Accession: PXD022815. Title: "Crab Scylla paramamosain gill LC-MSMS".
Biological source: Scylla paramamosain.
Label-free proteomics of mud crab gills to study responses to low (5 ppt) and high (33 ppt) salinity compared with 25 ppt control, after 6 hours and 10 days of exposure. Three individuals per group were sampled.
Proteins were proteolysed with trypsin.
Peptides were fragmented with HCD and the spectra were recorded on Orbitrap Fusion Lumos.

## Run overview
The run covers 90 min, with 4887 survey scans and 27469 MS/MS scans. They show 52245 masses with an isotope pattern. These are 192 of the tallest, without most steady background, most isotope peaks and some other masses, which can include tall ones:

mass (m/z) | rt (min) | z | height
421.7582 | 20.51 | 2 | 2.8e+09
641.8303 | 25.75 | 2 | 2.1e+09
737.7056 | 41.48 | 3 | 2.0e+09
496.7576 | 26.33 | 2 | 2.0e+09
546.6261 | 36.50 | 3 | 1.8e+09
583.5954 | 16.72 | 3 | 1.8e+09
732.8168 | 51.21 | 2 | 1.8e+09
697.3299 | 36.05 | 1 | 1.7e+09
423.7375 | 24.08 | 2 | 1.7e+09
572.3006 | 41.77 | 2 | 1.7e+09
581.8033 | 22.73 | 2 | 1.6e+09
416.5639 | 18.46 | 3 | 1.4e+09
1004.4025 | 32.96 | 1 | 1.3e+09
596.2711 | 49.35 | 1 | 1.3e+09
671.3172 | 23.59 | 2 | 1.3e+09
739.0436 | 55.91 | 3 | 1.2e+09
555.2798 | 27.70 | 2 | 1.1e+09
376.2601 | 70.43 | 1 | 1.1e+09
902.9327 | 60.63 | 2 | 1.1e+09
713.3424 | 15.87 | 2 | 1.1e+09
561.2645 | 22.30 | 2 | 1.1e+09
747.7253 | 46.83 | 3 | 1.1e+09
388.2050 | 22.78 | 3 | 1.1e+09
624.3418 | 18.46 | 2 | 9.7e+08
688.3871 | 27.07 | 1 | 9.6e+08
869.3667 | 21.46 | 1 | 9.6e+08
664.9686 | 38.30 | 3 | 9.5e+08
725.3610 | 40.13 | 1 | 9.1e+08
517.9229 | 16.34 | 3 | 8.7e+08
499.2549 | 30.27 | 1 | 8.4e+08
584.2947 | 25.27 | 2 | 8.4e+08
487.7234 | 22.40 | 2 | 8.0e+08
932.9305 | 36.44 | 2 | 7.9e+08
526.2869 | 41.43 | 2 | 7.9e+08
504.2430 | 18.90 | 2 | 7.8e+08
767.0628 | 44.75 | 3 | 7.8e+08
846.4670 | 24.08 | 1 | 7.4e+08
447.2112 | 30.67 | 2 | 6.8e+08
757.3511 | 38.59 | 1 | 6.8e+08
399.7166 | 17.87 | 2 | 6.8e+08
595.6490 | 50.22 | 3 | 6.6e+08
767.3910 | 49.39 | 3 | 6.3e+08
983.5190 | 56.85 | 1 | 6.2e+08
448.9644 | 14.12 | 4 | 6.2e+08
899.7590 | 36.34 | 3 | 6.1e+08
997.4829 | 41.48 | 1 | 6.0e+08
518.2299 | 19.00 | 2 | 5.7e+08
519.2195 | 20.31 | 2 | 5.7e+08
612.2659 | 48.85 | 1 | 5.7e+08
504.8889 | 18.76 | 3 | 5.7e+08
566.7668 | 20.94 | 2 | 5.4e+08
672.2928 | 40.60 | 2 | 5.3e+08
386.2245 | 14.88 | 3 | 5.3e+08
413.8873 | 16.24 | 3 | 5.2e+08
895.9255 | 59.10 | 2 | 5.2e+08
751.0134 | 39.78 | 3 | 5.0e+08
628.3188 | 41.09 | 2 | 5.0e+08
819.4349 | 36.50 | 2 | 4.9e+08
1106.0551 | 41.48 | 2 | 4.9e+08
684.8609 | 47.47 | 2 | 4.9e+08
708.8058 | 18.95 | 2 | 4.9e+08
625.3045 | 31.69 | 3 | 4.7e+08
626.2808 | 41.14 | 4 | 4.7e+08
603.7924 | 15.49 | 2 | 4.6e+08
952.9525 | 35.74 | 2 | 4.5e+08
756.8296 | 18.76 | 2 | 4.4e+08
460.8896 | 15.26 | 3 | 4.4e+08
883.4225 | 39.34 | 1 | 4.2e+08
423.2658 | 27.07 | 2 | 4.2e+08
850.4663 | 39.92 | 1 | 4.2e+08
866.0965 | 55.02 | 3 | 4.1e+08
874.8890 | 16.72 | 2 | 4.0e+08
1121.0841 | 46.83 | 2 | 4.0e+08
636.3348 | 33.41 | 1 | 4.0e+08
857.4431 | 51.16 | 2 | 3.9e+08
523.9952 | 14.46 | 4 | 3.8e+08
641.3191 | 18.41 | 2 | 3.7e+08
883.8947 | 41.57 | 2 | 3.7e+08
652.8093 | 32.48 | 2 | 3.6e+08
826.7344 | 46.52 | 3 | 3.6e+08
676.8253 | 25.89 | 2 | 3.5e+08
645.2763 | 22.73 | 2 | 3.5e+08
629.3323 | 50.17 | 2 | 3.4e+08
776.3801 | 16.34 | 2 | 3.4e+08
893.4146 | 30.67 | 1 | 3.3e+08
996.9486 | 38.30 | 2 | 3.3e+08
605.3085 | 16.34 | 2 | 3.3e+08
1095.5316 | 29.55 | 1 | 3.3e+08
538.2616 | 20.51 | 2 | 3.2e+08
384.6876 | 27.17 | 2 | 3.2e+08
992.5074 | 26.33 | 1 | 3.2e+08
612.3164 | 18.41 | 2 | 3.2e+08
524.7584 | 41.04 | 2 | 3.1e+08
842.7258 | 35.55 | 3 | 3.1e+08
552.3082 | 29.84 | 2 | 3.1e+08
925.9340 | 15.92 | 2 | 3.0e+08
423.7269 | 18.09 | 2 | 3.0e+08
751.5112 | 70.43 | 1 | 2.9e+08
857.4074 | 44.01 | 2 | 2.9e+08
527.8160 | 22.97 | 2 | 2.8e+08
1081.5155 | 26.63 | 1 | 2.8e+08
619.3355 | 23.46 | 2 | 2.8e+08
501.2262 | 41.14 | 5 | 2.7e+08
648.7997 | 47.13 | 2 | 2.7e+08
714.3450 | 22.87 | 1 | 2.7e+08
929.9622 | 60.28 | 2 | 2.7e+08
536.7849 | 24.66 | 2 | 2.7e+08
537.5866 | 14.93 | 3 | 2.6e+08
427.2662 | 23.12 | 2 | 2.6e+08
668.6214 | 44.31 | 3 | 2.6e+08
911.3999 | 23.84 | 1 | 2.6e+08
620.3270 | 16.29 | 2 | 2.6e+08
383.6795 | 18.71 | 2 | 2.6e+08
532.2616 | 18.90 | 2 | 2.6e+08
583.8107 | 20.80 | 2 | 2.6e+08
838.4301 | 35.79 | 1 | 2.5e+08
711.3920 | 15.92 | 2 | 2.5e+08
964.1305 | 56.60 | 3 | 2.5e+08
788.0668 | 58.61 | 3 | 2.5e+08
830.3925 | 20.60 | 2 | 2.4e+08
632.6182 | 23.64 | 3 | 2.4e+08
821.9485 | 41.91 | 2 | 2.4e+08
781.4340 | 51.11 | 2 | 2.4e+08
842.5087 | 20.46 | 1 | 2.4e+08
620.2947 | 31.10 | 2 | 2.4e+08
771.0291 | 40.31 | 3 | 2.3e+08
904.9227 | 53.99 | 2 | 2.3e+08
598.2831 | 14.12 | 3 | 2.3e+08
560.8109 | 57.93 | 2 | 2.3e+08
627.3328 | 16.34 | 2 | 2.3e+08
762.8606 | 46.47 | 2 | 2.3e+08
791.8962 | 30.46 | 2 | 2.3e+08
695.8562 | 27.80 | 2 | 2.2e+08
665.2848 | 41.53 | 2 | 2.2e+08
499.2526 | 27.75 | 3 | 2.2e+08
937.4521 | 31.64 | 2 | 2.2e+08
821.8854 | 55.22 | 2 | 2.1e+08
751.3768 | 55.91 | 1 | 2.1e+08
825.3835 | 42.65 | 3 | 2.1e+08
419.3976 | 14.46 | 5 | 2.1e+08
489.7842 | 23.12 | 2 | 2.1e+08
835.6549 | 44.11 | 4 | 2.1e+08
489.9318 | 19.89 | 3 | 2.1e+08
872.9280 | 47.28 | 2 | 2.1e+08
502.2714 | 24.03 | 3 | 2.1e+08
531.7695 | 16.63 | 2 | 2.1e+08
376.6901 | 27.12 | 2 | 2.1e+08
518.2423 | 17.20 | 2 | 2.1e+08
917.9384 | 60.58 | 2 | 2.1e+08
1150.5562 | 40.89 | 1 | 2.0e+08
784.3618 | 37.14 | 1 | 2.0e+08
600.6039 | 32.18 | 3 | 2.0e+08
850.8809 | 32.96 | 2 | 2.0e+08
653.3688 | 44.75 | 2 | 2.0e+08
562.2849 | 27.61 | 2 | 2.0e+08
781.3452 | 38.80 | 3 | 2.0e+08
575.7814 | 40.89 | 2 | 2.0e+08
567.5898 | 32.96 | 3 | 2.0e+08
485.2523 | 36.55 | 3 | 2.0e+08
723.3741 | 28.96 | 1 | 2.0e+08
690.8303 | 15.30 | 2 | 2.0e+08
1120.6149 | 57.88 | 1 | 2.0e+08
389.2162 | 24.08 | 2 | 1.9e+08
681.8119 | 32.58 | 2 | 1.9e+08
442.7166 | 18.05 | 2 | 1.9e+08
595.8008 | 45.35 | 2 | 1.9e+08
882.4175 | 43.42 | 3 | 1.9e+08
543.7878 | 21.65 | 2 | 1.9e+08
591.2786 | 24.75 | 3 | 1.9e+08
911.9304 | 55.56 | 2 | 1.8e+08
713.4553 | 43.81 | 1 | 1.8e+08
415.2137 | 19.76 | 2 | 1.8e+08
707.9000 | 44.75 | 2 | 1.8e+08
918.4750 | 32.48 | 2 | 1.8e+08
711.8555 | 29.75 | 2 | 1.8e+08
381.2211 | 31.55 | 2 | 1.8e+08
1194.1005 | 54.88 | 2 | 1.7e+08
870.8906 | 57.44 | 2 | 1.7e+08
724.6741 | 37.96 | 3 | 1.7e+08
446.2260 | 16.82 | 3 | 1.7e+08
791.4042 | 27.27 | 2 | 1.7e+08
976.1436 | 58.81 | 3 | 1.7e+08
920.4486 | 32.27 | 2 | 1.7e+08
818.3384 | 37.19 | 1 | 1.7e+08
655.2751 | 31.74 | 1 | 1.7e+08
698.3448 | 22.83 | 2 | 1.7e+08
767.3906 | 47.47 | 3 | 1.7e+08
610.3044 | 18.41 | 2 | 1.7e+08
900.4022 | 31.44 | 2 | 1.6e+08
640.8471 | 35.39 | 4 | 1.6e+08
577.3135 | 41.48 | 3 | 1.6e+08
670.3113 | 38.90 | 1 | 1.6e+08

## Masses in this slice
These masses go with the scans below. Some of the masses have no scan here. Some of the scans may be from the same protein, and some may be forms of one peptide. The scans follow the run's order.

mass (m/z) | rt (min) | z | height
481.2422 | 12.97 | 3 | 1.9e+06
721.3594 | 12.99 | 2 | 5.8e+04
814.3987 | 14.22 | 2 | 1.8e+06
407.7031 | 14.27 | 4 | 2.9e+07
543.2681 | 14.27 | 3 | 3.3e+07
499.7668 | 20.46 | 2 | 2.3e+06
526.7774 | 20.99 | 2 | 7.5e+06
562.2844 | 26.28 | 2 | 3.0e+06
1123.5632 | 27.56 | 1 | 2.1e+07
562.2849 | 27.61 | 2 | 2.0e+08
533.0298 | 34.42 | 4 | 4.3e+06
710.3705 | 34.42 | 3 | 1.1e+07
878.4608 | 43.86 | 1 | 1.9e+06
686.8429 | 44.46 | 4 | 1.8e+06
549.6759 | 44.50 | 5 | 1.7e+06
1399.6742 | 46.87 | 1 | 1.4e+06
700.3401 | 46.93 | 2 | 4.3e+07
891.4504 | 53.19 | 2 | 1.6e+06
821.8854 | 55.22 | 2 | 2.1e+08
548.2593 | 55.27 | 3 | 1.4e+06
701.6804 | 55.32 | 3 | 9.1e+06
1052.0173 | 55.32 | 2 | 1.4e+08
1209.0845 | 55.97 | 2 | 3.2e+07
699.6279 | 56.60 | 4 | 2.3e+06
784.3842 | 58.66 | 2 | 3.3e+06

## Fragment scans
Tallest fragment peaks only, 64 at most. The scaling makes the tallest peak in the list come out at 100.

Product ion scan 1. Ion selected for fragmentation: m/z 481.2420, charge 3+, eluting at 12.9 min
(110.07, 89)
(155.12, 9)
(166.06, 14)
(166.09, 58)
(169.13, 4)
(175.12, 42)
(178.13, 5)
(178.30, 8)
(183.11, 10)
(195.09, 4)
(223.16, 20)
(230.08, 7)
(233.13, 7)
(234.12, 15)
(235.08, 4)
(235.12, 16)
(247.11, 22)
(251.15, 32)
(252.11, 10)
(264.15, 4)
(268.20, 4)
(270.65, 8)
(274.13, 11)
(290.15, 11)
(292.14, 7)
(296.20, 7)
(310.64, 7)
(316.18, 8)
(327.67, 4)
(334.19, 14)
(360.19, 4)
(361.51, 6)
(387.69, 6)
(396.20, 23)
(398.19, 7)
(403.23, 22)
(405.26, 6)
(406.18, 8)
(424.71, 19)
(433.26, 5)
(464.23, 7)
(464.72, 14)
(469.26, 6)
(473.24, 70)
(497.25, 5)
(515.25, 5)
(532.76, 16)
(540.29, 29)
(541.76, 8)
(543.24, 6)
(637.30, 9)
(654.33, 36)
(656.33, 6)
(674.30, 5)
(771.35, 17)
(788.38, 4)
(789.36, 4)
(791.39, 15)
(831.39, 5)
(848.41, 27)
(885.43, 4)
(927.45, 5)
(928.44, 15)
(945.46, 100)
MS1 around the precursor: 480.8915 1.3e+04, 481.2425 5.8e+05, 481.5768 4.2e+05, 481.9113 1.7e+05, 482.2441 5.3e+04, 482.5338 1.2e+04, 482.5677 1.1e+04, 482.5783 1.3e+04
Fragment annotation: [(175.12, "y1"), (290.15, "y2"), (403.23, "y3"), (540.29, "y4"), (270.65, "y4++"), (654.33, "y5"), (327.67, "y5++"), (791.39, "y6"), (396.20, "y6++"), (848.41, "y7"), (424.71, "y7++"), (945.46, "y8"), (473.24, "y8++"), (541.76, "y9++"), (361.51, "y9+++"), (247.11, "b2"), (360.19, "b3"), (497.25, "b4"), (788.38, "b7"), (637.30, "y5-NH3"), (387.69, "y6-NH3++"), (831.39, "y7-NH3"), (927.45, "y8-H2O"), (928.44, "y8-NH3"), (464.23, "y8-H2O++"), (464.72, "y8-NH3++"), (532.76, "y9-H2O++"), (183.11, "b2-CH4SO"), (296.20, "b3-CH4SO"), (433.26, "b4-CH4SO"), (469.26, "a4"), (195.09, "GH internal"), (223.16, "LH-CO internal"), (235.12, "HP internal"), (251.15, "LH internal"), (252.11, "HN internal"), (292.14, "HPG internal"), (398.19, "M[Oxidation]LH internal"), (406.18, "PGHN internal"), (543.24, "PGHNH internal"), (656.33, "PGHNHL internal"), (110.07, "imm H")]
Proposed peptides:
1) VM[Oxidation]LHPGHNHLDR	99%

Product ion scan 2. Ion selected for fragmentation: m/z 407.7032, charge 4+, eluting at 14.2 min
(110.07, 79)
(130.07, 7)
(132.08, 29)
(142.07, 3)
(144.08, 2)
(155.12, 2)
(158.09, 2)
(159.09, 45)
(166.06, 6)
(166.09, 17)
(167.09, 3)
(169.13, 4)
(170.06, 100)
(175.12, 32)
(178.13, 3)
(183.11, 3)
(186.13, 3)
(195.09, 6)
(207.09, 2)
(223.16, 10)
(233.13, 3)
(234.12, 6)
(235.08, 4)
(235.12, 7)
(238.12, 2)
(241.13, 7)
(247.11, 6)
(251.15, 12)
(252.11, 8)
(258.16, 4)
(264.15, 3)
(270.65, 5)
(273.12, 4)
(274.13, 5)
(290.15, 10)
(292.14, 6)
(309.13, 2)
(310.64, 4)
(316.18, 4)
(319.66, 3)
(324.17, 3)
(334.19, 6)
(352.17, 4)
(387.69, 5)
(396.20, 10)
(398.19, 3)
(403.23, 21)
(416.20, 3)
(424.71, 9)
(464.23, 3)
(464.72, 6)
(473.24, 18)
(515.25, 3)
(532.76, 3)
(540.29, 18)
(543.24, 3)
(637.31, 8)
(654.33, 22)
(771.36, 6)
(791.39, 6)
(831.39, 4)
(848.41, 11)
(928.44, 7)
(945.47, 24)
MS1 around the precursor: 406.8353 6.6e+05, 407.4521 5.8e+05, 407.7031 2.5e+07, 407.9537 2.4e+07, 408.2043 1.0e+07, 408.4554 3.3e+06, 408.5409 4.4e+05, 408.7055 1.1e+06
Against scan 1, the neutral mass is about 186.08 Da heavier. Shared peaks include scan 1's y4++, y5, y6, y6++, y7, y7++, y8 and y8++.
Fragment annotation: [(175.12, "y1"), (290.15, "y2"), (403.23, "y3"), (540.29, "y4"), (270.65, "y4++"), (654.33, "y5"), (791.39, "y6"), (396.20, "y6++"), (848.41, "y7"), (424.71, "y7++"), (945.47, "y8"), (473.24, "y8++"), (158.09, "y1-NH3"), (273.12, "y2-NH3"), (637.31, "y5-NH3"), (387.69, "y6-NH3++"), (831.39, "y7-NH3"), (416.20, "y7-NH3++"), (928.44, "y8-NH3"), (464.23, "y8-H2O++"), (464.72, "y8-NH3++"), (532.76, "y9-H2O++"), (258.16, "a2"), (167.09, "GH-CO internal"), (195.09, "GH internal"), (223.16, "LH-CO internal"), (235.12, "HP internal"), (247.11, "VM[Oxidation] internal"), (251.15, "LH internal"), (252.11, "HN internal"), (292.14, "HPG internal"), (309.13, "GHN internal"), (398.19, "M[Oxidation]LH internal"), (543.24, "PGHNH internal"), (110.07, "imm H"), (159.09, "imm W")]
Proposed peptides:
1) WVM[Oxidation]LHPGHNHLDR	99%

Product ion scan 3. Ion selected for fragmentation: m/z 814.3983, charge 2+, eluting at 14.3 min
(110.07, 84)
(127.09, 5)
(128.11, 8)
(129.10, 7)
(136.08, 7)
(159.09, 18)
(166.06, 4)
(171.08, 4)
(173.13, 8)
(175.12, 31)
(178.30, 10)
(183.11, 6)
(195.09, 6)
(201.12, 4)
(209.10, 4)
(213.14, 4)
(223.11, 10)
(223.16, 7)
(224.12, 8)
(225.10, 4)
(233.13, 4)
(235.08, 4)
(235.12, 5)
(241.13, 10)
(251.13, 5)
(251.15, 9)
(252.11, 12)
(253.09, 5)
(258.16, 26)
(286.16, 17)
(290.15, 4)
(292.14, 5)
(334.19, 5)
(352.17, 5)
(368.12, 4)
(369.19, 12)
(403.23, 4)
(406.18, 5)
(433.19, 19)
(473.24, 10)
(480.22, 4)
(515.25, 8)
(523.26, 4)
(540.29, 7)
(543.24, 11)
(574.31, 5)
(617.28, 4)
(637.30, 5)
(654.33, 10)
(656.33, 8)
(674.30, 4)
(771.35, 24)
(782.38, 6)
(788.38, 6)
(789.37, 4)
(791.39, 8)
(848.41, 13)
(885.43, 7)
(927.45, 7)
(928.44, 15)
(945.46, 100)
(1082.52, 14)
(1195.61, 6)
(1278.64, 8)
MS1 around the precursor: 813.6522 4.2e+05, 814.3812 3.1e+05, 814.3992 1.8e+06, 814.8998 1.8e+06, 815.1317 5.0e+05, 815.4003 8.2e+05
The same neutral mass as scan 2, in a different charge state and at about the same time. Recurring here: that scan's y2, y3, y4, y5, y6, y7, y8 and y8++.
Fragment annotation: [(175.12, "y1"), (290.15, "y2"), (403.23, "y3"), (540.29, "y4"), (654.33, "y5"), (791.39, "y6"), (848.41, "y7"), (945.46, "y8"), (473.24, "y8++"), (1082.52, "y9"), (1195.61, "y10"), (286.16, "b2"), (433.19, "b3"), (523.26, "y4-NH3"), (637.30, "y5-NH3"), (927.45, "y8-H2O"), (928.44, "y8-NH3"), (1278.64, "y11-CH4SO"), (369.19, "b3-CH4SO"), (258.16, "a2"), (195.09, "GH internal"), (223.16, "LH-CO internal"), (235.12, "HP internal"), (251.15, "LH internal"), (252.11, "HN internal"), (292.14, "HPG internal"), (406.18, "PGHN internal"), (480.22, "NHLD internal"), (543.24, "PGHNH internal"), (656.33, "PGHNHL internal"), (110.07, "imm H"), (159.09, "imm W")]
Proposed peptides:
1) WVM[Oxidation]LHPGHNHLDR	99%

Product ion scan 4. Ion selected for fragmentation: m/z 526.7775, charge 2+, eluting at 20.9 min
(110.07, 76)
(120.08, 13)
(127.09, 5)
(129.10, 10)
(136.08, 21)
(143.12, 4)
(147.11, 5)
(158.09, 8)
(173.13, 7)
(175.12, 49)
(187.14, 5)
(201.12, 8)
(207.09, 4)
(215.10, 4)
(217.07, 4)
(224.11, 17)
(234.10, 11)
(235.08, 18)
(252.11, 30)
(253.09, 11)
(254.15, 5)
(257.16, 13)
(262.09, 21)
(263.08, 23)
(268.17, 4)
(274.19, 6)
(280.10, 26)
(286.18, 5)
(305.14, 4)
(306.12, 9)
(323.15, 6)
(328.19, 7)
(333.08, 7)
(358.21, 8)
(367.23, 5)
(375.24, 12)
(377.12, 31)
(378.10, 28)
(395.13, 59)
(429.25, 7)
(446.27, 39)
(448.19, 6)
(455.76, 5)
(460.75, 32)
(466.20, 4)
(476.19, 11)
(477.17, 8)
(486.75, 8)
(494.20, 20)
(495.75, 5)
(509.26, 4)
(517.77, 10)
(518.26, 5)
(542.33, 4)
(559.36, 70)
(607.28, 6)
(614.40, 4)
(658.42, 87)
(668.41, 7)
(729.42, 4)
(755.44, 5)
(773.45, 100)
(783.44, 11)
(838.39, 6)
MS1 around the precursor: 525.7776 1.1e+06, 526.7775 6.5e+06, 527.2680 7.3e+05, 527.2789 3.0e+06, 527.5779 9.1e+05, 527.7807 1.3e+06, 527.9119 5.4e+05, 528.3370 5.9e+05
Fragment annotation: [(175.12, "y1"), (274.19, "y2"), (375.24, "y3"), (446.27, "y4"), (559.36, "y5"), (658.42, "y6"), (773.45, "y7"), (455.76, "y8++"), (280.10, "b2"), (395.13, "b3"), (494.20, "b4"), (607.28, "b5"), (158.09, "y1-NH3"), (257.16, "y2-NH3"), (358.21, "y3-NH3"), (429.25, "y4-NH3"), (542.33, "y5-NH3"), (755.44, "y7-H2O"), (262.09, "b2-H2O"), (263.08, "b2-NH3"), (377.12, "b3-H2O"), (378.10, "b3-NH3"), (476.19, "b4-H2O"), (477.17, "b4-NH3"), (252.11, "a2"), (466.20, "a4"), (517.77, "precursor-H2O++"), (518.26, "precursor-NH3++"), (173.13, "TV-CO internal"), (201.12, "TV internal"), (215.10, "DV internal"), (253.09, "HD internal"), (268.17, "LAT-H2O internal"), (286.18, "LAT internal"), (328.19, "DVL internal"), (110.07, "imm H")]
Proposed peptides:
1) [Formyl]-NHDVLATVR	90%

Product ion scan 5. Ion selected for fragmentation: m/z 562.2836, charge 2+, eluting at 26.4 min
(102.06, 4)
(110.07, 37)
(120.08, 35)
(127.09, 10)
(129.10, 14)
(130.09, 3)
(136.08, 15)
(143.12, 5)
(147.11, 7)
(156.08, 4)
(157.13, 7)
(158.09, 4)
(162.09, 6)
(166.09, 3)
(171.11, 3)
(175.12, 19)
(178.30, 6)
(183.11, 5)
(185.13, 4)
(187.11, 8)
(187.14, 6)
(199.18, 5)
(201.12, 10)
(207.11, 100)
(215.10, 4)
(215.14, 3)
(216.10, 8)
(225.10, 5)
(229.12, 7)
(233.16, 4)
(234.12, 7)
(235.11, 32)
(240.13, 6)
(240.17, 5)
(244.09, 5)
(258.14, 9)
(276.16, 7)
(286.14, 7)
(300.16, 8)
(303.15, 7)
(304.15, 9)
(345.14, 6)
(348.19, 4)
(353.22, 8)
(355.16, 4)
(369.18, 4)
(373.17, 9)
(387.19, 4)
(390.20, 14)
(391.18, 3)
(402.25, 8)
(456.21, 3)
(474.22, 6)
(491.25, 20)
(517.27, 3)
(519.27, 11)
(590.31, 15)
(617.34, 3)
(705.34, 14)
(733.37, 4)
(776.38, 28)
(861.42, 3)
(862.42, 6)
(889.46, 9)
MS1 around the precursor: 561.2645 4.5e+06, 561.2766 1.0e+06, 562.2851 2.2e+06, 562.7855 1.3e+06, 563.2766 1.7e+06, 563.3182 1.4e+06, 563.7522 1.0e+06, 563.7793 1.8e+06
Fragment annotation: [(147.11, "y1"), (276.16, "y2"), (390.20, "y3"), (491.25, "y4"), (590.31, "y5"), (705.34, "y6"), (776.38, "y7"), (889.46, "y8"), (235.11, "b2"), (348.19, "b3"), (129.10, "y1-H2O"), (130.09, "y1-NH3"), (258.14, "y2-H2O"), (373.17, "y3-NH3"), (474.22, "y4-NH3"), (207.11, "a2"), (157.13, "IA-CO internal"), (183.11, "VT-H2O internal"), (185.13, "IA internal"), (187.11, "DV-CO internal"), (201.12, "VT internal"), (215.10, "DV internal"), (216.10, "TN internal"), (244.09, "NE internal"), (286.14, "ADV internal"), (300.16, "IAD internal"), (345.14, "TNE internal"), (387.19, "ADVT internal"), (102.06, "imm E"), (120.08, "imm F")]
Proposed peptides:
1) SFIADVTNEK	99%

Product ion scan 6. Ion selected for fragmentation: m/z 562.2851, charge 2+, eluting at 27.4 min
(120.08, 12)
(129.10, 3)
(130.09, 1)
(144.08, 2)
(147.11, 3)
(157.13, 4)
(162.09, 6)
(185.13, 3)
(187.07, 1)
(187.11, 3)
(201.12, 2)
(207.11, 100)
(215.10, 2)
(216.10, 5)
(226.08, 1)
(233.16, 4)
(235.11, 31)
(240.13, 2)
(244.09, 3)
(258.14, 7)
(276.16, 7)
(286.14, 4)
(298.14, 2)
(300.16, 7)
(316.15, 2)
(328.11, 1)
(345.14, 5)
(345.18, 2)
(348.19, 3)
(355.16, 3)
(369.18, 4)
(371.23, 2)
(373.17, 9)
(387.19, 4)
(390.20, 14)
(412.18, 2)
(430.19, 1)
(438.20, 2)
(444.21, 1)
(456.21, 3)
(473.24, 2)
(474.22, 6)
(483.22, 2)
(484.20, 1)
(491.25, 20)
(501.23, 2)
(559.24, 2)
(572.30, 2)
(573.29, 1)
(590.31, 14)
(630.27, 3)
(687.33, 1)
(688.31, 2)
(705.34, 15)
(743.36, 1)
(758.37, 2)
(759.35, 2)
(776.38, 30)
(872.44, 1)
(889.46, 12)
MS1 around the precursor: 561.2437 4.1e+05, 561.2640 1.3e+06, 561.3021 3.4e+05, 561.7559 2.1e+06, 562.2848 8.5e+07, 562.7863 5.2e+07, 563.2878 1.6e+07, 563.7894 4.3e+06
Same precursor as scan 5. Recurring here: scan 5's y1, y2, y3, y4, y5, y6, y7 and y8.
Fragment annotation: [(147.11, "y1"), (276.16, "y2"), (390.20, "y3"), (491.25, "y4"), (590.31, "y5"), (705.34, "y6"), (776.38, "y7"), (889.46, "y8"), (235.11, "b2"), (348.19, "b3"), (129.10, "y1-H2O"), (130.09, "y1-NH3"), (258.14, "y2-H2O"), (373.17, "y3-NH3"), (473.24, "y4-H2O"), (474.22, "y4-NH3"), (572.30, "y5-H2O"), (573.29, "y5-NH3"), (687.33, "y6-H2O"), (688.31, "y6-NH3"), (758.37, "y7-H2O"), (759.35, "y7-NH3"), (872.44, "y8-NH3"), (207.11, "a2"), (157.13, "IA-CO internal"), (185.13, "IA internal"), (187.07, "AD internal"), (187.11, "DV-CO internal"), (201.12, "VT internal"), (215.10, "DV internal"), (216.10, "TN internal"), (226.08, "NE-H2O internal"), (244.09, "NE internal"), (286.14, "ADV internal"), (298.14, "DVT-H2O internal"), (300.16, "IAD internal"), (316.15, "DVT internal"), (345.14, "TNE internal"), (387.19, "ADVT internal"), (430.19, "DVTN internal"), (444.21, "VTNE internal"), (120.08, "imm F")]
Proposed peptides:
1) SFIADVTNEK	99%

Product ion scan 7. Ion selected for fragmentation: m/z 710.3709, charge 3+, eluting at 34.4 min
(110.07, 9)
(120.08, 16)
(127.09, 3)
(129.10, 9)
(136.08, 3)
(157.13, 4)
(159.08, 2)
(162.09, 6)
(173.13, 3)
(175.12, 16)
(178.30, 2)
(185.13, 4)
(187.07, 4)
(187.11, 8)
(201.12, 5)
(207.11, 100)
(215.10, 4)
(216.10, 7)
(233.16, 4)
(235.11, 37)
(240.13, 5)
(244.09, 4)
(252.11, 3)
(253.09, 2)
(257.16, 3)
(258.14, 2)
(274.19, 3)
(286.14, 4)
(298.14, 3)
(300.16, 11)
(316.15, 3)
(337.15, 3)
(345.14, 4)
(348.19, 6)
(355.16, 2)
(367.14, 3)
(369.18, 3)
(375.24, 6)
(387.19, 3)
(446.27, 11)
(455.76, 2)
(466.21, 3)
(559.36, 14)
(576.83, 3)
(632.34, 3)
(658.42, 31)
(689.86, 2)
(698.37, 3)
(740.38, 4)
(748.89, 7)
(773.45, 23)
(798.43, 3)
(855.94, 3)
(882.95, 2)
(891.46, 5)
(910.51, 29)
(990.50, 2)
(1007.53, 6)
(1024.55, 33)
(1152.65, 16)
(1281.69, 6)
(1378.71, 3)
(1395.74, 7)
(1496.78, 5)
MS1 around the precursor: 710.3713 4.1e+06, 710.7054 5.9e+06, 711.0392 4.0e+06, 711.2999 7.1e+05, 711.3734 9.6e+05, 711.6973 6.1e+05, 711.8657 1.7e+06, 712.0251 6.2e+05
Against scan 6, the neutral mass is about 1005.54 Da heavier. Recurring here: scan 6's b2 and b3. Shifted by that mass: that scan's y1 to 1152.65 (y10 here), y2 to 1281.69 (y11 here), y3 to 1395.74 (y12 here), y4 to 1496.78 (y13 here).
Fragment annotation: [(175.12, "y1"), (274.19, "y2"), (375.24, "y3"), (446.27, "y4"), (559.36, "y5"), (658.42, "y6"), (773.45, "y7"), (910.51, "y8"), (455.76, "y8++"), (1024.55, "y9"), (1152.65, "y10"), (576.83, "y10++"), (1281.69, "y11"), (1395.74, "y12"), (698.37, "y12++"), (1496.78, "y13"), (748.89, "y13++"), (798.43, "y14++"), (855.94, "y15++"), (891.46, "y16++"), (235.11, "b2"), (348.19, "b3"), (257.16, "y2-NH3"), (1007.53, "y9-NH3"), (632.34, "y11-H2O++"), (1378.71, "y12-NH3"), (689.86, "y12-NH3++"), (740.38, "y13-NH3++"), (882.95, "y16-NH3++"), (207.11, "a2"), (157.13, "IA-CO internal"), (159.08, "AD-CO internal"), (173.13, "VT-CO internal"), (185.13, "IA internal"), (187.07, "AD internal"), (187.11, "DV-CO internal"), (201.12, "VT internal"), (215.10, "DV internal"), (216.10, "TN internal"), (240.13, "EK-H2O internal"), (244.09, "NE internal"), (252.11, "NH internal"), (253.09, "HD internal"), (258.14, "EK internal"), (286.14, "ADV internal"), (298.14, "DVT-H2O internal"), (300.16, "IAD internal"), (316.15, "DVT internal"), (345.14, "TNE internal"), (367.14, "NHD internal"), (387.19, "ADVT internal"), (466.21, "NHDV internal"), (110.07, "imm H"), (120.08, "imm F")]
Proposed peptides:
1) SFIADVTNEKNHDVLATVR	99%

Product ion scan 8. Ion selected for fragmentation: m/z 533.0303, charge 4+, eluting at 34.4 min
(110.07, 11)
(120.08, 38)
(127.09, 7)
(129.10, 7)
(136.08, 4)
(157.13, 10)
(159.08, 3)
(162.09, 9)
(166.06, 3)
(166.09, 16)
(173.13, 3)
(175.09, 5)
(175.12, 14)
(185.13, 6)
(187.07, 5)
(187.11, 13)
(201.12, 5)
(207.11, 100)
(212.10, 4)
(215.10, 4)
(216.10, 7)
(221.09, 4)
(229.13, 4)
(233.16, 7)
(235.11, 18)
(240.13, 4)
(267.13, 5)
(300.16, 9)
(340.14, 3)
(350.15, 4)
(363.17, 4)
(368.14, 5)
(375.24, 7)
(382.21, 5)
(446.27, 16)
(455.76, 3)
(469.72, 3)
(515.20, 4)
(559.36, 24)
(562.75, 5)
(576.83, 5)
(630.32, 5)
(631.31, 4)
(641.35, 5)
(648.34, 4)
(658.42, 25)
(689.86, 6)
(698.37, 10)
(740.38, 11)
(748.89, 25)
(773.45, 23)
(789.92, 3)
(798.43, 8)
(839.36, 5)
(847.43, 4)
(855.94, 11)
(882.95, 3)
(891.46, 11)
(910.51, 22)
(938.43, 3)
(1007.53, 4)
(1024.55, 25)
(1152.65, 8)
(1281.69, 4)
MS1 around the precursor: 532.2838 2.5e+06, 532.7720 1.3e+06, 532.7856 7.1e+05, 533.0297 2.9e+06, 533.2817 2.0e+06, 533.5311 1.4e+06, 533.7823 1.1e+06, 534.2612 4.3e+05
The same neutral mass as scan 7, in a different charge state and at about the same time. Shared peaks include that scan's y10, y10++, y11, y12++, y13++, y14++, y15++ and y16++.
Fragment annotation: [(175.12, "y1"), (375.24, "y3"), (446.27, "y4"), (559.36, "y5"), (658.42, "y6"), (773.45, "y7"), (910.51, "y8"), (455.76, "y8++"), (1024.55, "y9"), (1152.65, "y10"), (576.83, "y10++"), (1281.69, "y11"), (641.35, "y11++"), (698.37, "y12++"), (748.89, "y13++"), (798.43, "y14++"), (855.94, "y15++"), (891.46, "y16++"), (235.11, "b2"), (1007.53, "y9-NH3"), (689.86, "y12-NH3++"), (740.38, "y13-NH3++"), (789.92, "y14-NH3++"), (847.43, "y15-NH3++"), (882.95, "y16-NH3++"), (207.11, "a2"), (157.13, "IA-CO internal"), (159.08, "AD-CO internal"), (173.13, "VT-CO internal"), (185.13, "IA internal"), (187.07, "AD internal"), (187.11, "DV-CO internal"), (201.12, "VT internal"), (215.10, "DV internal"), (216.10, "TN internal"), (300.16, "IAD internal"), (110.07, "imm H"), (120.08, "imm F")]
Proposed peptides:
1) SFIADVTNEKNHDVLATVR	99%

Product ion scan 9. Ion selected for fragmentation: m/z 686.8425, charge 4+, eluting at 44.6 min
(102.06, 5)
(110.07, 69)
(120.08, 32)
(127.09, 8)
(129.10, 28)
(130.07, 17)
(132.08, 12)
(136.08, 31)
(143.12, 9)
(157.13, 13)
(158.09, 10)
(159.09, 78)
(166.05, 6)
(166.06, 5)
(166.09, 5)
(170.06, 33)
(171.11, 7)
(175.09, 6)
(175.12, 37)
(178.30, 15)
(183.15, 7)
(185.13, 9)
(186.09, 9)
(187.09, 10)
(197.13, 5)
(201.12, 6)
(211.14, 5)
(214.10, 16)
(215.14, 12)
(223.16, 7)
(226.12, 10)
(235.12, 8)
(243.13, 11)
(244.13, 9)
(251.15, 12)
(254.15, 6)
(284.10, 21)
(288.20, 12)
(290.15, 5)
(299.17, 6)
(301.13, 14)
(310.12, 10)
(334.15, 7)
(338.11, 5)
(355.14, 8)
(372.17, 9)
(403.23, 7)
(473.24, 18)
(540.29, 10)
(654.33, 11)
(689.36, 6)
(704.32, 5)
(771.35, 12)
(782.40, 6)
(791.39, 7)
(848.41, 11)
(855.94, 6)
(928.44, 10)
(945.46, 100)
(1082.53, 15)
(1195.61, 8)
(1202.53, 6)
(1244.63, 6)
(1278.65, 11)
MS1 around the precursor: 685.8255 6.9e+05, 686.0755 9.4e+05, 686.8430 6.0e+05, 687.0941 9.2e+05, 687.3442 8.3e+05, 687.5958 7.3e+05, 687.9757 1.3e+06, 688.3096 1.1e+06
Relative to scan 2, the neutral mass is about 1116.56 Da heavier. The peaks in common include that scan's y2, y3, y4, y5, y6, y7, y8 and y8++.
Fragment annotation: [(175.12, "y1"), (290.15, "y2"), (403.23, "y3"), (540.29, "y4"), (654.33, "y5"), (791.39, "y6"), (848.41, "y7"), (945.46, "y8"), (473.24, "y8++"), (1082.53, "y9"), (1195.61, "y10"), (301.13, "b2"), (372.17, "b3"), (158.09, "y1-NH3"), (928.44, "y8-NH3"), (1278.65, "y11-CH4SO"), (284.10, "b2-NH3"), (355.14, "b3-NH3"), (157.13, "AI-CO internal"), (185.13, "AI internal"), (186.09, "NA internal"), (215.14, "IE-CO internal"), (223.16, "LH-CO internal"), (235.12, "HP internal"), (243.13, "IE internal"), (244.13, "DK internal"), (251.15, "LH internal"), (299.17, "NAI internal"), (334.15, "FW internal"), (102.06, "imm E"), (110.07, "imm H"), (120.08, "imm F"), (159.09, "imm W")]
Proposed peptides:
1) WNAIELDKFWVM[Oxidation]LHPGHNHLDR	99%

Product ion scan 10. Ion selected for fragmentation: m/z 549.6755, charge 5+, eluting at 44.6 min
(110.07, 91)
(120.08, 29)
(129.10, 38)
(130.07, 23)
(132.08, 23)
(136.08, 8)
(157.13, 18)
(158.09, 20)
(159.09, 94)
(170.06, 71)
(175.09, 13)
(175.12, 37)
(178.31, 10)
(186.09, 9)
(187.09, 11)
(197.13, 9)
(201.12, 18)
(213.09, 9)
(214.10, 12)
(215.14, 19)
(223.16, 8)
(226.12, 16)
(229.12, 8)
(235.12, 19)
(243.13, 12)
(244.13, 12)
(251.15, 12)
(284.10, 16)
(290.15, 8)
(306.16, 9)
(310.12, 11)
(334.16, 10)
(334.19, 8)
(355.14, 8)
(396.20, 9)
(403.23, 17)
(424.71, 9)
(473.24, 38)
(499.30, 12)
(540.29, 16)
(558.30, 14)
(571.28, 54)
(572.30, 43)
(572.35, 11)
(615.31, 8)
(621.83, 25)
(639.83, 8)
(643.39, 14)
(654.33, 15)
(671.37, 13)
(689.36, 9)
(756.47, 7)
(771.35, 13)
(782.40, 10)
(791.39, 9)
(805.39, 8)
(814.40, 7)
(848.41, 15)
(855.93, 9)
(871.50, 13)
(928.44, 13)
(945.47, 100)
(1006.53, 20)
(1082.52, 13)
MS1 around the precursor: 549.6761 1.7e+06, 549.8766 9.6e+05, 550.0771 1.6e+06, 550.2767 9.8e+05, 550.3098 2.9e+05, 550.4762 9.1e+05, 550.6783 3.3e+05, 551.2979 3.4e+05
The same neutral mass as scan 9, at another charge and at about the same time. Shared peaks include scan 9's y3, y4, y5, y6, y7, y8, y8++ and y9.
Fragment annotation: [(175.12, "y1"), (290.15, "y2"), (403.23, "y3"), (540.29, "y4"), (654.33, "y5"), (791.39, "y6"), (396.20, "y6++"), (848.41, "y7"), (424.71, "y7++"), (945.47, "y8"), (473.24, "y8++"), (1082.52, "y9"), (814.40, "y13++"), (158.09, "y1-NH3"), (928.44, "y8-NH3"), (782.40, "y13-CH4SO++"), (805.39, "y13-H2O++"), (284.10, "b2-NH3"), (355.14, "b3-NH3"), (186.09, "NA internal"), (201.12, "LD-CO internal"), (215.14, "IE-CO internal"), (223.16, "LH-CO internal"), (229.12, "LD internal"), (235.12, "HP internal"), (243.13, "IE internal"), (244.13, "DK internal"), (251.15, "LH internal"), (306.16, "FW-CO internal"), (334.16, "FW internal"), (110.07, "imm H"), (120.08, "imm F"), (159.09, "imm W")]
Proposed peptides:
1) WNAIELDKFWVM[Oxidation]LHPGHNHLDR	90%

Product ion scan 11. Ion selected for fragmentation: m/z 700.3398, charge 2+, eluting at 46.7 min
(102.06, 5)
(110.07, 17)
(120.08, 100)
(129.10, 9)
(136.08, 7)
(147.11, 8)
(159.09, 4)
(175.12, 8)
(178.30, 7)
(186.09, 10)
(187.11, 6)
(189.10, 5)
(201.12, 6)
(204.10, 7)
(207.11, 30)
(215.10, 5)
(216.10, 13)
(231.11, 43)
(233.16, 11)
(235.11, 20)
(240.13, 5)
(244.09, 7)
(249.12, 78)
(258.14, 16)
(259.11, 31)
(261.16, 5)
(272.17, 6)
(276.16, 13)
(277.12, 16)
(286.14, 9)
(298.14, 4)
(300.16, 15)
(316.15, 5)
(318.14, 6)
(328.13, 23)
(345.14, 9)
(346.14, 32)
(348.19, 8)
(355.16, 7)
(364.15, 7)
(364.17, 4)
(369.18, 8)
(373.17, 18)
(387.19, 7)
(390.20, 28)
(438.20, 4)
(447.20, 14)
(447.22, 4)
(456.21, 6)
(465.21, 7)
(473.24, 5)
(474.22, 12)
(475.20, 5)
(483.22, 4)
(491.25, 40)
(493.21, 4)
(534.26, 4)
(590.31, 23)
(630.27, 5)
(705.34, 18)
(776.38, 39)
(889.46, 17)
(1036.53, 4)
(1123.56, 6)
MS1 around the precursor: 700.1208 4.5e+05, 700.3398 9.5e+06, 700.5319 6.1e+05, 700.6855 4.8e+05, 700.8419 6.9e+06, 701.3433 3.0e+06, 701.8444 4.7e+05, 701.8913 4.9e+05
Relative to scan 6, the neutral mass is about 276.11 Da heavier. Shared peaks include scan 6's y1, y2, y3, y4, y5, y6, y7 and y8.
Fragment annotation: [(147.11, "y1"), (276.16, "y2"), (390.20, "y3"), (491.25, "y4"), (590.31, "y5"), (705.34, "y6"), (776.38, "y7"), (889.46, "y8"), (1036.53, "y9"), (1123.56, "y10"), (277.12, "b2"), (364.15, "b3"), (129.10, "y1-H2O"), (258.14, "y2-H2O"), (373.17, "y3-NH3"), (473.24, "y4-H2O"), (474.22, "y4-NH3"), (259.11, "b2-H2O"), (346.14, "b3-H2O"), (493.21, "b4-H2O"), (102.06, "a1"), (249.12, "a2"), (187.11, "DV-CO internal"), (201.12, "VT internal"), (207.11, "FS-CO internal"), (215.10, "DV internal"), (216.10, "TN internal"), (233.16, "FI-CO internal"), (235.11, "FS internal"), (244.09, "NE internal"), (261.16, "FI internal"), (286.14, "ADV internal"), (298.14, "DVT-H2O internal"), (300.16, "IAD internal"), (316.15, "DVT internal"), (345.14, "TNE internal"), (348.19, "SFI internal"), (387.19, "ADVT internal"), (447.22, "FIAD internal"), (120.08, "imm F")]
Proposed peptides:
1) EFSFIADVTNEK	99%

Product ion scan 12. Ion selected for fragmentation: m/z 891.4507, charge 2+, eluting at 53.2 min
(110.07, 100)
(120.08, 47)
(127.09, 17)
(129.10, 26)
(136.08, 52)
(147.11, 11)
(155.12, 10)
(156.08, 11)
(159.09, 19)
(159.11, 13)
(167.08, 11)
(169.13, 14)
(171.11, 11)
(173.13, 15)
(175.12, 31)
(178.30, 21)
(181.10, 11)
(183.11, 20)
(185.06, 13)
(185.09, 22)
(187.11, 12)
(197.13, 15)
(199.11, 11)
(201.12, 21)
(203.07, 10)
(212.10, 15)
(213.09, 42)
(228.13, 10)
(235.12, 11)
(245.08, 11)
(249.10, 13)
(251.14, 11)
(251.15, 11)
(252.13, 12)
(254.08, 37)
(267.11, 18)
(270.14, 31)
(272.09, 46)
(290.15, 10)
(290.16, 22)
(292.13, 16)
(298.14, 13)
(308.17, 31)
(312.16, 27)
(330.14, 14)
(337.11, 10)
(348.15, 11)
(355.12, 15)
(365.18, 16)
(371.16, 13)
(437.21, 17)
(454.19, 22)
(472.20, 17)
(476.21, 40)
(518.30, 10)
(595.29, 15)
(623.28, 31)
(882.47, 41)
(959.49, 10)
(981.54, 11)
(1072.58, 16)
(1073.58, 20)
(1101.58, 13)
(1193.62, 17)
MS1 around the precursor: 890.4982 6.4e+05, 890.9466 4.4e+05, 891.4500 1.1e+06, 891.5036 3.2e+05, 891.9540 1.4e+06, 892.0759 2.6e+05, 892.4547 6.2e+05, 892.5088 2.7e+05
Fragment annotation: [(147.11, "y1"), (882.47, "y7"), (981.54, "y8"), (1193.62, "y10"), (203.07, "b2"), (129.10, "y1-H2O"), (518.30, "y4-NH3"), (185.06, "b2-H2O"), (272.09, "b3-H2O"), (371.16, "b4-H2O"), (472.20, "b5-H2O"), (312.16, "VPD internal"), (330.14, "PSY-H2O internal"), (348.15, "PSY internal"), (476.21, "PSYQ internal"), (623.28, "PSYQF internal"), (120.08, "imm F"), (136.08, "imm Y")]
Proposed peptides:
1) DSSVTVPDVPSYQFIK	90%

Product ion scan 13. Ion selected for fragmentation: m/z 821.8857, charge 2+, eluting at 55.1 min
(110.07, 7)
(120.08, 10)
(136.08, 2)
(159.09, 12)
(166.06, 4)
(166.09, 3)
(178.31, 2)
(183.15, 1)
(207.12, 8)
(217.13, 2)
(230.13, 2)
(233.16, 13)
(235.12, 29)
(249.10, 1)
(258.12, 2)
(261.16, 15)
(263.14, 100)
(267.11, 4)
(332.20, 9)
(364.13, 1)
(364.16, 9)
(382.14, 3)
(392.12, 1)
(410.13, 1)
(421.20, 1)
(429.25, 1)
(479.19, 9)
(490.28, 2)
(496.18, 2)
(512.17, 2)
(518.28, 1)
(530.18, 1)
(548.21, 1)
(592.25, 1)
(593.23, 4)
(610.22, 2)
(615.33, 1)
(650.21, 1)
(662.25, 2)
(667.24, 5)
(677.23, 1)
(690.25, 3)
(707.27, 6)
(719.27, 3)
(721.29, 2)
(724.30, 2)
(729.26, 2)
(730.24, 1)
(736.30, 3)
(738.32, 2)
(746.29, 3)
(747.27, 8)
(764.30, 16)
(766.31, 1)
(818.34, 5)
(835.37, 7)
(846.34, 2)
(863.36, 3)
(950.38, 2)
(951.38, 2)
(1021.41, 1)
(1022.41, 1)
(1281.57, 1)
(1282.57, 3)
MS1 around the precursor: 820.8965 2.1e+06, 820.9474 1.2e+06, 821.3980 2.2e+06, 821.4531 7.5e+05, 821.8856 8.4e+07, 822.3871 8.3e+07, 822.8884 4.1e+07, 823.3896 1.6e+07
Fragment annotation: [(166.09, "y1"), (263.14, "y2"), (261.16, "b2"), (332.20, "b3"), (518.28, "b4"), (615.33, "b5"), (1281.57, "b11"), (233.16, "a2"), (490.28, "a4"), (207.12, "PH-CO internal"), (230.13, "AW-CO internal"), (235.12, "PH internal"), (249.10, "HE-H2O internal"), (258.12, "AW internal"), (267.11, "HE internal"), (364.13, "HED-H2O internal"), (364.16, "PHE internal"), (382.14, "HED internal"), (421.20, "WPH internal"), (479.19, "PHED internal"), (496.18, "HEDN internal"), (593.23, "PHEDN internal"), (707.27, "PHEDNN internal"), (110.07, "imm H"), (120.08, "imm F"), (159.09, "imm W")]
Proposed peptides:
1) IFAWPHEDNNGVPF	99%

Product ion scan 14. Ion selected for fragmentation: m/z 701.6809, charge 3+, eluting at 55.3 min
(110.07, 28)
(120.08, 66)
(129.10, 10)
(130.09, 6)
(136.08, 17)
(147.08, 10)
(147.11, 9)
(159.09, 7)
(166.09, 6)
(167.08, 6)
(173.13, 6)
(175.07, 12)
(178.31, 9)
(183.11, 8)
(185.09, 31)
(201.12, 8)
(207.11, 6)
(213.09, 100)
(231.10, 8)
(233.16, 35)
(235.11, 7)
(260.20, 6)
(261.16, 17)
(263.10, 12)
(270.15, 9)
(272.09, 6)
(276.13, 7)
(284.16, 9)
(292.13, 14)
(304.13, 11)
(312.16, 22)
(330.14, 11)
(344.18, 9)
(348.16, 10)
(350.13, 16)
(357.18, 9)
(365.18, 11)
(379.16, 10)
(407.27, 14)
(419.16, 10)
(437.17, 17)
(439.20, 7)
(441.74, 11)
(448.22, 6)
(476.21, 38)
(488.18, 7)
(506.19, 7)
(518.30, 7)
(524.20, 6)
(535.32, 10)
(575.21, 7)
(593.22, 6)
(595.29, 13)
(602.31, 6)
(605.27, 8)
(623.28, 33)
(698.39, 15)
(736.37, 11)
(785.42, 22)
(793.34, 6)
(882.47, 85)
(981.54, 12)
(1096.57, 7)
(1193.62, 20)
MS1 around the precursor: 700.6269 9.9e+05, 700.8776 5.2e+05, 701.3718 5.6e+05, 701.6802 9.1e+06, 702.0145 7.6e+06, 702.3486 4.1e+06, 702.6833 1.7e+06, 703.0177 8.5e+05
Relative to scan 12, this peptide measures about 321.13 Da heavier. The peaks in common include scan 12's y1, y7, y8 and y10. Shifted by that mass: scan 12's b2 to 524.20 (b5 here).
Fragment annotation: [(147.11, "y1"), (260.20, "y2"), (407.27, "y3"), (535.32, "y4"), (698.39, "y5"), (785.42, "y6"), (882.47, "y7"), (441.74, "y7++"), (981.54, "y8"), (1096.57, "y9"), (1193.62, "y10"), (175.07, "b2"), (437.17, "b4"), (524.20, "b5"), (129.10, "y1-H2O"), (130.09, "y1-NH3"), (518.30, "y4-NH3"), (304.13, "b3-H2O"), (419.16, "b4-H2O"), (506.19, "b5-H2O"), (593.22, "b6-H2O"), (793.34, "b8-H2O"), (147.08, "a2"), (167.08, "PS-H2O internal"), (173.13, "VT-CO internal"), (183.11, "VT-H2O internal"), (185.09, "PS internal"), (201.12, "VT internal"), (207.11, "SF-CO internal"), (213.09, "PD internal"), (233.16, "FI-CO internal"), (235.11, "SF internal"), (261.16, "FI internal"), (263.10, "FD internal"), (276.13, "QF internal"), (284.16, "VPS internal"), (292.13, "YQ internal"), (312.16, "VPD internal"), (330.14, "PSY-H2O internal"), (348.16, "PSY internal"), (350.13, "SFD internal"), (379.16, "SYQ internal"), (439.20, "YQF internal"), (476.21, "PSYQ internal"), (623.28, "PSYQF internal"), (736.37, "PSYQFI internal"), (120.08, "imm F"), (136.08, "imm Y")]
Proposed peptides:
1) SSFDSSVTVPDVPSYQFIK	99%

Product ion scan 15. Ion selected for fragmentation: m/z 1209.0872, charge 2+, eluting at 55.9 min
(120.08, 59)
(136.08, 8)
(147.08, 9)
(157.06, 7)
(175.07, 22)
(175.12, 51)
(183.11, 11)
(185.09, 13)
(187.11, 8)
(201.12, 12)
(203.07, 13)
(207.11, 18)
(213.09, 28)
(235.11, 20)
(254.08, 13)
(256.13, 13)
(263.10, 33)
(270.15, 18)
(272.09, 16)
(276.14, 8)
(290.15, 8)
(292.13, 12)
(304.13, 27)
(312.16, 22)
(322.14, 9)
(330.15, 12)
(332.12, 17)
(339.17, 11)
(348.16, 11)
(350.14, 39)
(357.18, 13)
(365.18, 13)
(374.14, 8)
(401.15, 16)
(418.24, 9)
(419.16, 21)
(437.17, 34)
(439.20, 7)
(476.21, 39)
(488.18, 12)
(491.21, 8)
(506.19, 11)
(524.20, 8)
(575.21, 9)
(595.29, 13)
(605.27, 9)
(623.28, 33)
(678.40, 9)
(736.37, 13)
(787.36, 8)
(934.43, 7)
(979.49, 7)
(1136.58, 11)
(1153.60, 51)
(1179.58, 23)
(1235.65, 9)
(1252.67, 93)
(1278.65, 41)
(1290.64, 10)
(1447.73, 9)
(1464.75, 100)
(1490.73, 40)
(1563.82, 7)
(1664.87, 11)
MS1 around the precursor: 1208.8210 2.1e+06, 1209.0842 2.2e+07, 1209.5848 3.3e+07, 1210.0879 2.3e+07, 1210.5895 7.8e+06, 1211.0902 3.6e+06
Fragment annotation: no assignments
Proposed peptides: no peptide assigned

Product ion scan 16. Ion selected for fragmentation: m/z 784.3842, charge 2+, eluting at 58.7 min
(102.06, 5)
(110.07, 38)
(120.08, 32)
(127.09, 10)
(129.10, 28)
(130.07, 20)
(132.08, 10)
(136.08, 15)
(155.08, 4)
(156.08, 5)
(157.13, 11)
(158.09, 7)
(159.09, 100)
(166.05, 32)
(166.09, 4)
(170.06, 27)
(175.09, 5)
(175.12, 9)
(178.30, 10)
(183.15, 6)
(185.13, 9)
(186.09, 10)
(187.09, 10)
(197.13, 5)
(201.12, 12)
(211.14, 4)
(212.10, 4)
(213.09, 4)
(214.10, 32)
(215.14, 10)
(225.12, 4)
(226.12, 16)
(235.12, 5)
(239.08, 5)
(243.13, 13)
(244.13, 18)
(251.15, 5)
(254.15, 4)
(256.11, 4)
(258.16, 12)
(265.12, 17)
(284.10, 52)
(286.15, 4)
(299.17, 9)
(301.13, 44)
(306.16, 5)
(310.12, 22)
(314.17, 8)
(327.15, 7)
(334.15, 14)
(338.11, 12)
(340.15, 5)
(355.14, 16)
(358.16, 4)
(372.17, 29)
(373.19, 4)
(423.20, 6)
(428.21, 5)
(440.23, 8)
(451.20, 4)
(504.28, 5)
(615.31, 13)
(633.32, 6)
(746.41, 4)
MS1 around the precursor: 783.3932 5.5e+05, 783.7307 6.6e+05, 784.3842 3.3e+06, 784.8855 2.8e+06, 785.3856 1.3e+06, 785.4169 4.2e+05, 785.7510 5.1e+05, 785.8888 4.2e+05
Fragment annotation: [(166.05, "y1"), (265.12, "y2"), (451.20, "y3"), (301.13, "b2"), (372.17, "b3"), (201.12, "y2-CH4SO"), (284.10, "b2-NH3"), (355.14, "b3-NH3"), (299.17, "NAI internal"), (314.17, "AIE internal"), (340.15, "ELD-H2O internal"), (358.16, "ELD internal"), (428.21, "NAIE internal"), (504.28, "LDKF internal"), (102.06, "imm E"), (120.08, "imm F"), (159.09, "imm W")]
Proposed peptides:
1) WNAIELDKFWVM[Oxidation]	55%
2) another sequence or form	45%

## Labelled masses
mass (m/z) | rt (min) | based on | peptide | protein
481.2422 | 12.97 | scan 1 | VM[Oxidation]LHPGHNHLDR | Tyrosinase copper-binding domain-containing protein (A0AAW0T520)
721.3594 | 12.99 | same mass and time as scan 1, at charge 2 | VM[Oxidation]LHPGHNHLDR | Tyrosinase copper-binding domain-containing protein (A0AAW0T520)
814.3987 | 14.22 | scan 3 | WVM[Oxidation]LHPGHNHLDR | Tyrosinase copper-binding domain-containing protein (A0AAW0T520)
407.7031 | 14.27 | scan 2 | WVM[Oxidation]LHPGHNHLDR | Tyrosinase copper-binding domain-containing protein (A0AAW0T520)
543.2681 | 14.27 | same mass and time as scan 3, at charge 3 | WVM[Oxidation]LHPGHNHLDR | Tyrosinase copper-binding domain-containing protein (A0AAW0T520)
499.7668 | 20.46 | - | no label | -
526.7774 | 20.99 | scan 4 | [Formyl]-NHDVLATVR | Tyrosinase copper-binding domain-containing protein (A0AAW0T520)
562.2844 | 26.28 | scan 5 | SFIADVTNEK | Tyrosinase copper-binding domain-containing protein (A0AAW0T520)
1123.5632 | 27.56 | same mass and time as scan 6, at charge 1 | SFIADVTNEK | Tyrosinase copper-binding domain-containing protein (A0AAW0T520)
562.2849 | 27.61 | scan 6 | SFIADVTNEK | Tyrosinase copper-binding domain-containing protein (A0AAW0T520)
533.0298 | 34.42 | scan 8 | SFIADVTNEKNHDVLATVR | Tyrosinase copper-binding domain-containing protein (A0AAW0T520)
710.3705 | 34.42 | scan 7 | SFIADVTNEKNHDVLATVR | Tyrosinase copper-binding domain-containing protein (A0AAW0T520)
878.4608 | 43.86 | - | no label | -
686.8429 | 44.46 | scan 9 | WNAIELDKFWVM[Oxidation]LHPGHNHLDR | Tyrosinase copper-binding domain-containing protein (A0AAW0T520)
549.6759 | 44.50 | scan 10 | WNAIELDKFWVM[Oxidation]LHPGHNHLDR | Tyrosinase copper-binding domain-containing protein (A0AAW0T520)
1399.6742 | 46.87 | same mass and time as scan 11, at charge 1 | EFSFIADVTNEK | Tyrosinase copper-binding domain-containing protein (A0AAW0T520)
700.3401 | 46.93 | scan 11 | EFSFIADVTNEK | Tyrosinase copper-binding domain-containing protein (A0AAW0T520)
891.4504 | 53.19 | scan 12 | DSSVTVPDVPSYQFIK | Tyrosinase copper-binding domain-containing protein (A0AAW0T520)
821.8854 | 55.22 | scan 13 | IFAWPHEDNNGVPF | Tyrosinase copper-binding domain-containing protein (A0AAW0T520)
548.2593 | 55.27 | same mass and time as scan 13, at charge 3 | IFAWPHEDNNGVPF | Tyrosinase copper-binding domain-containing protein (A0AAW0T520)
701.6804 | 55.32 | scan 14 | SSFDSSVTVPDVPSYQFIK | Tyrosinase copper-binding domain-containing protein (A0AAW0T520)
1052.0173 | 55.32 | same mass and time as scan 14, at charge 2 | SSFDSSVTVPDVPSYQFIK | Tyrosinase copper-binding domain-containing protein (A0AAW0T520)
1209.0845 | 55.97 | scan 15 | no label | -
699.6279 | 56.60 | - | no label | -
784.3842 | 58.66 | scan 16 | WNAIELDKFWVM[Oxidation] (uncertain) | Tyrosinase copper-binding domain-containing protein (A0AAW0T520), if the peptide is right

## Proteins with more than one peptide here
- Scans 1, 2, 3, 4, 5, 6, 7, 8, 9, 10, 11, 12, 13 and 14: 10 peptides of Tyrosinase copper-binding domain-containing protein (O3P69_015327, A0AAW0T520). These scans cover residues 476-510 and 517-557 of its 668 residues. Scan 16 may belong here too.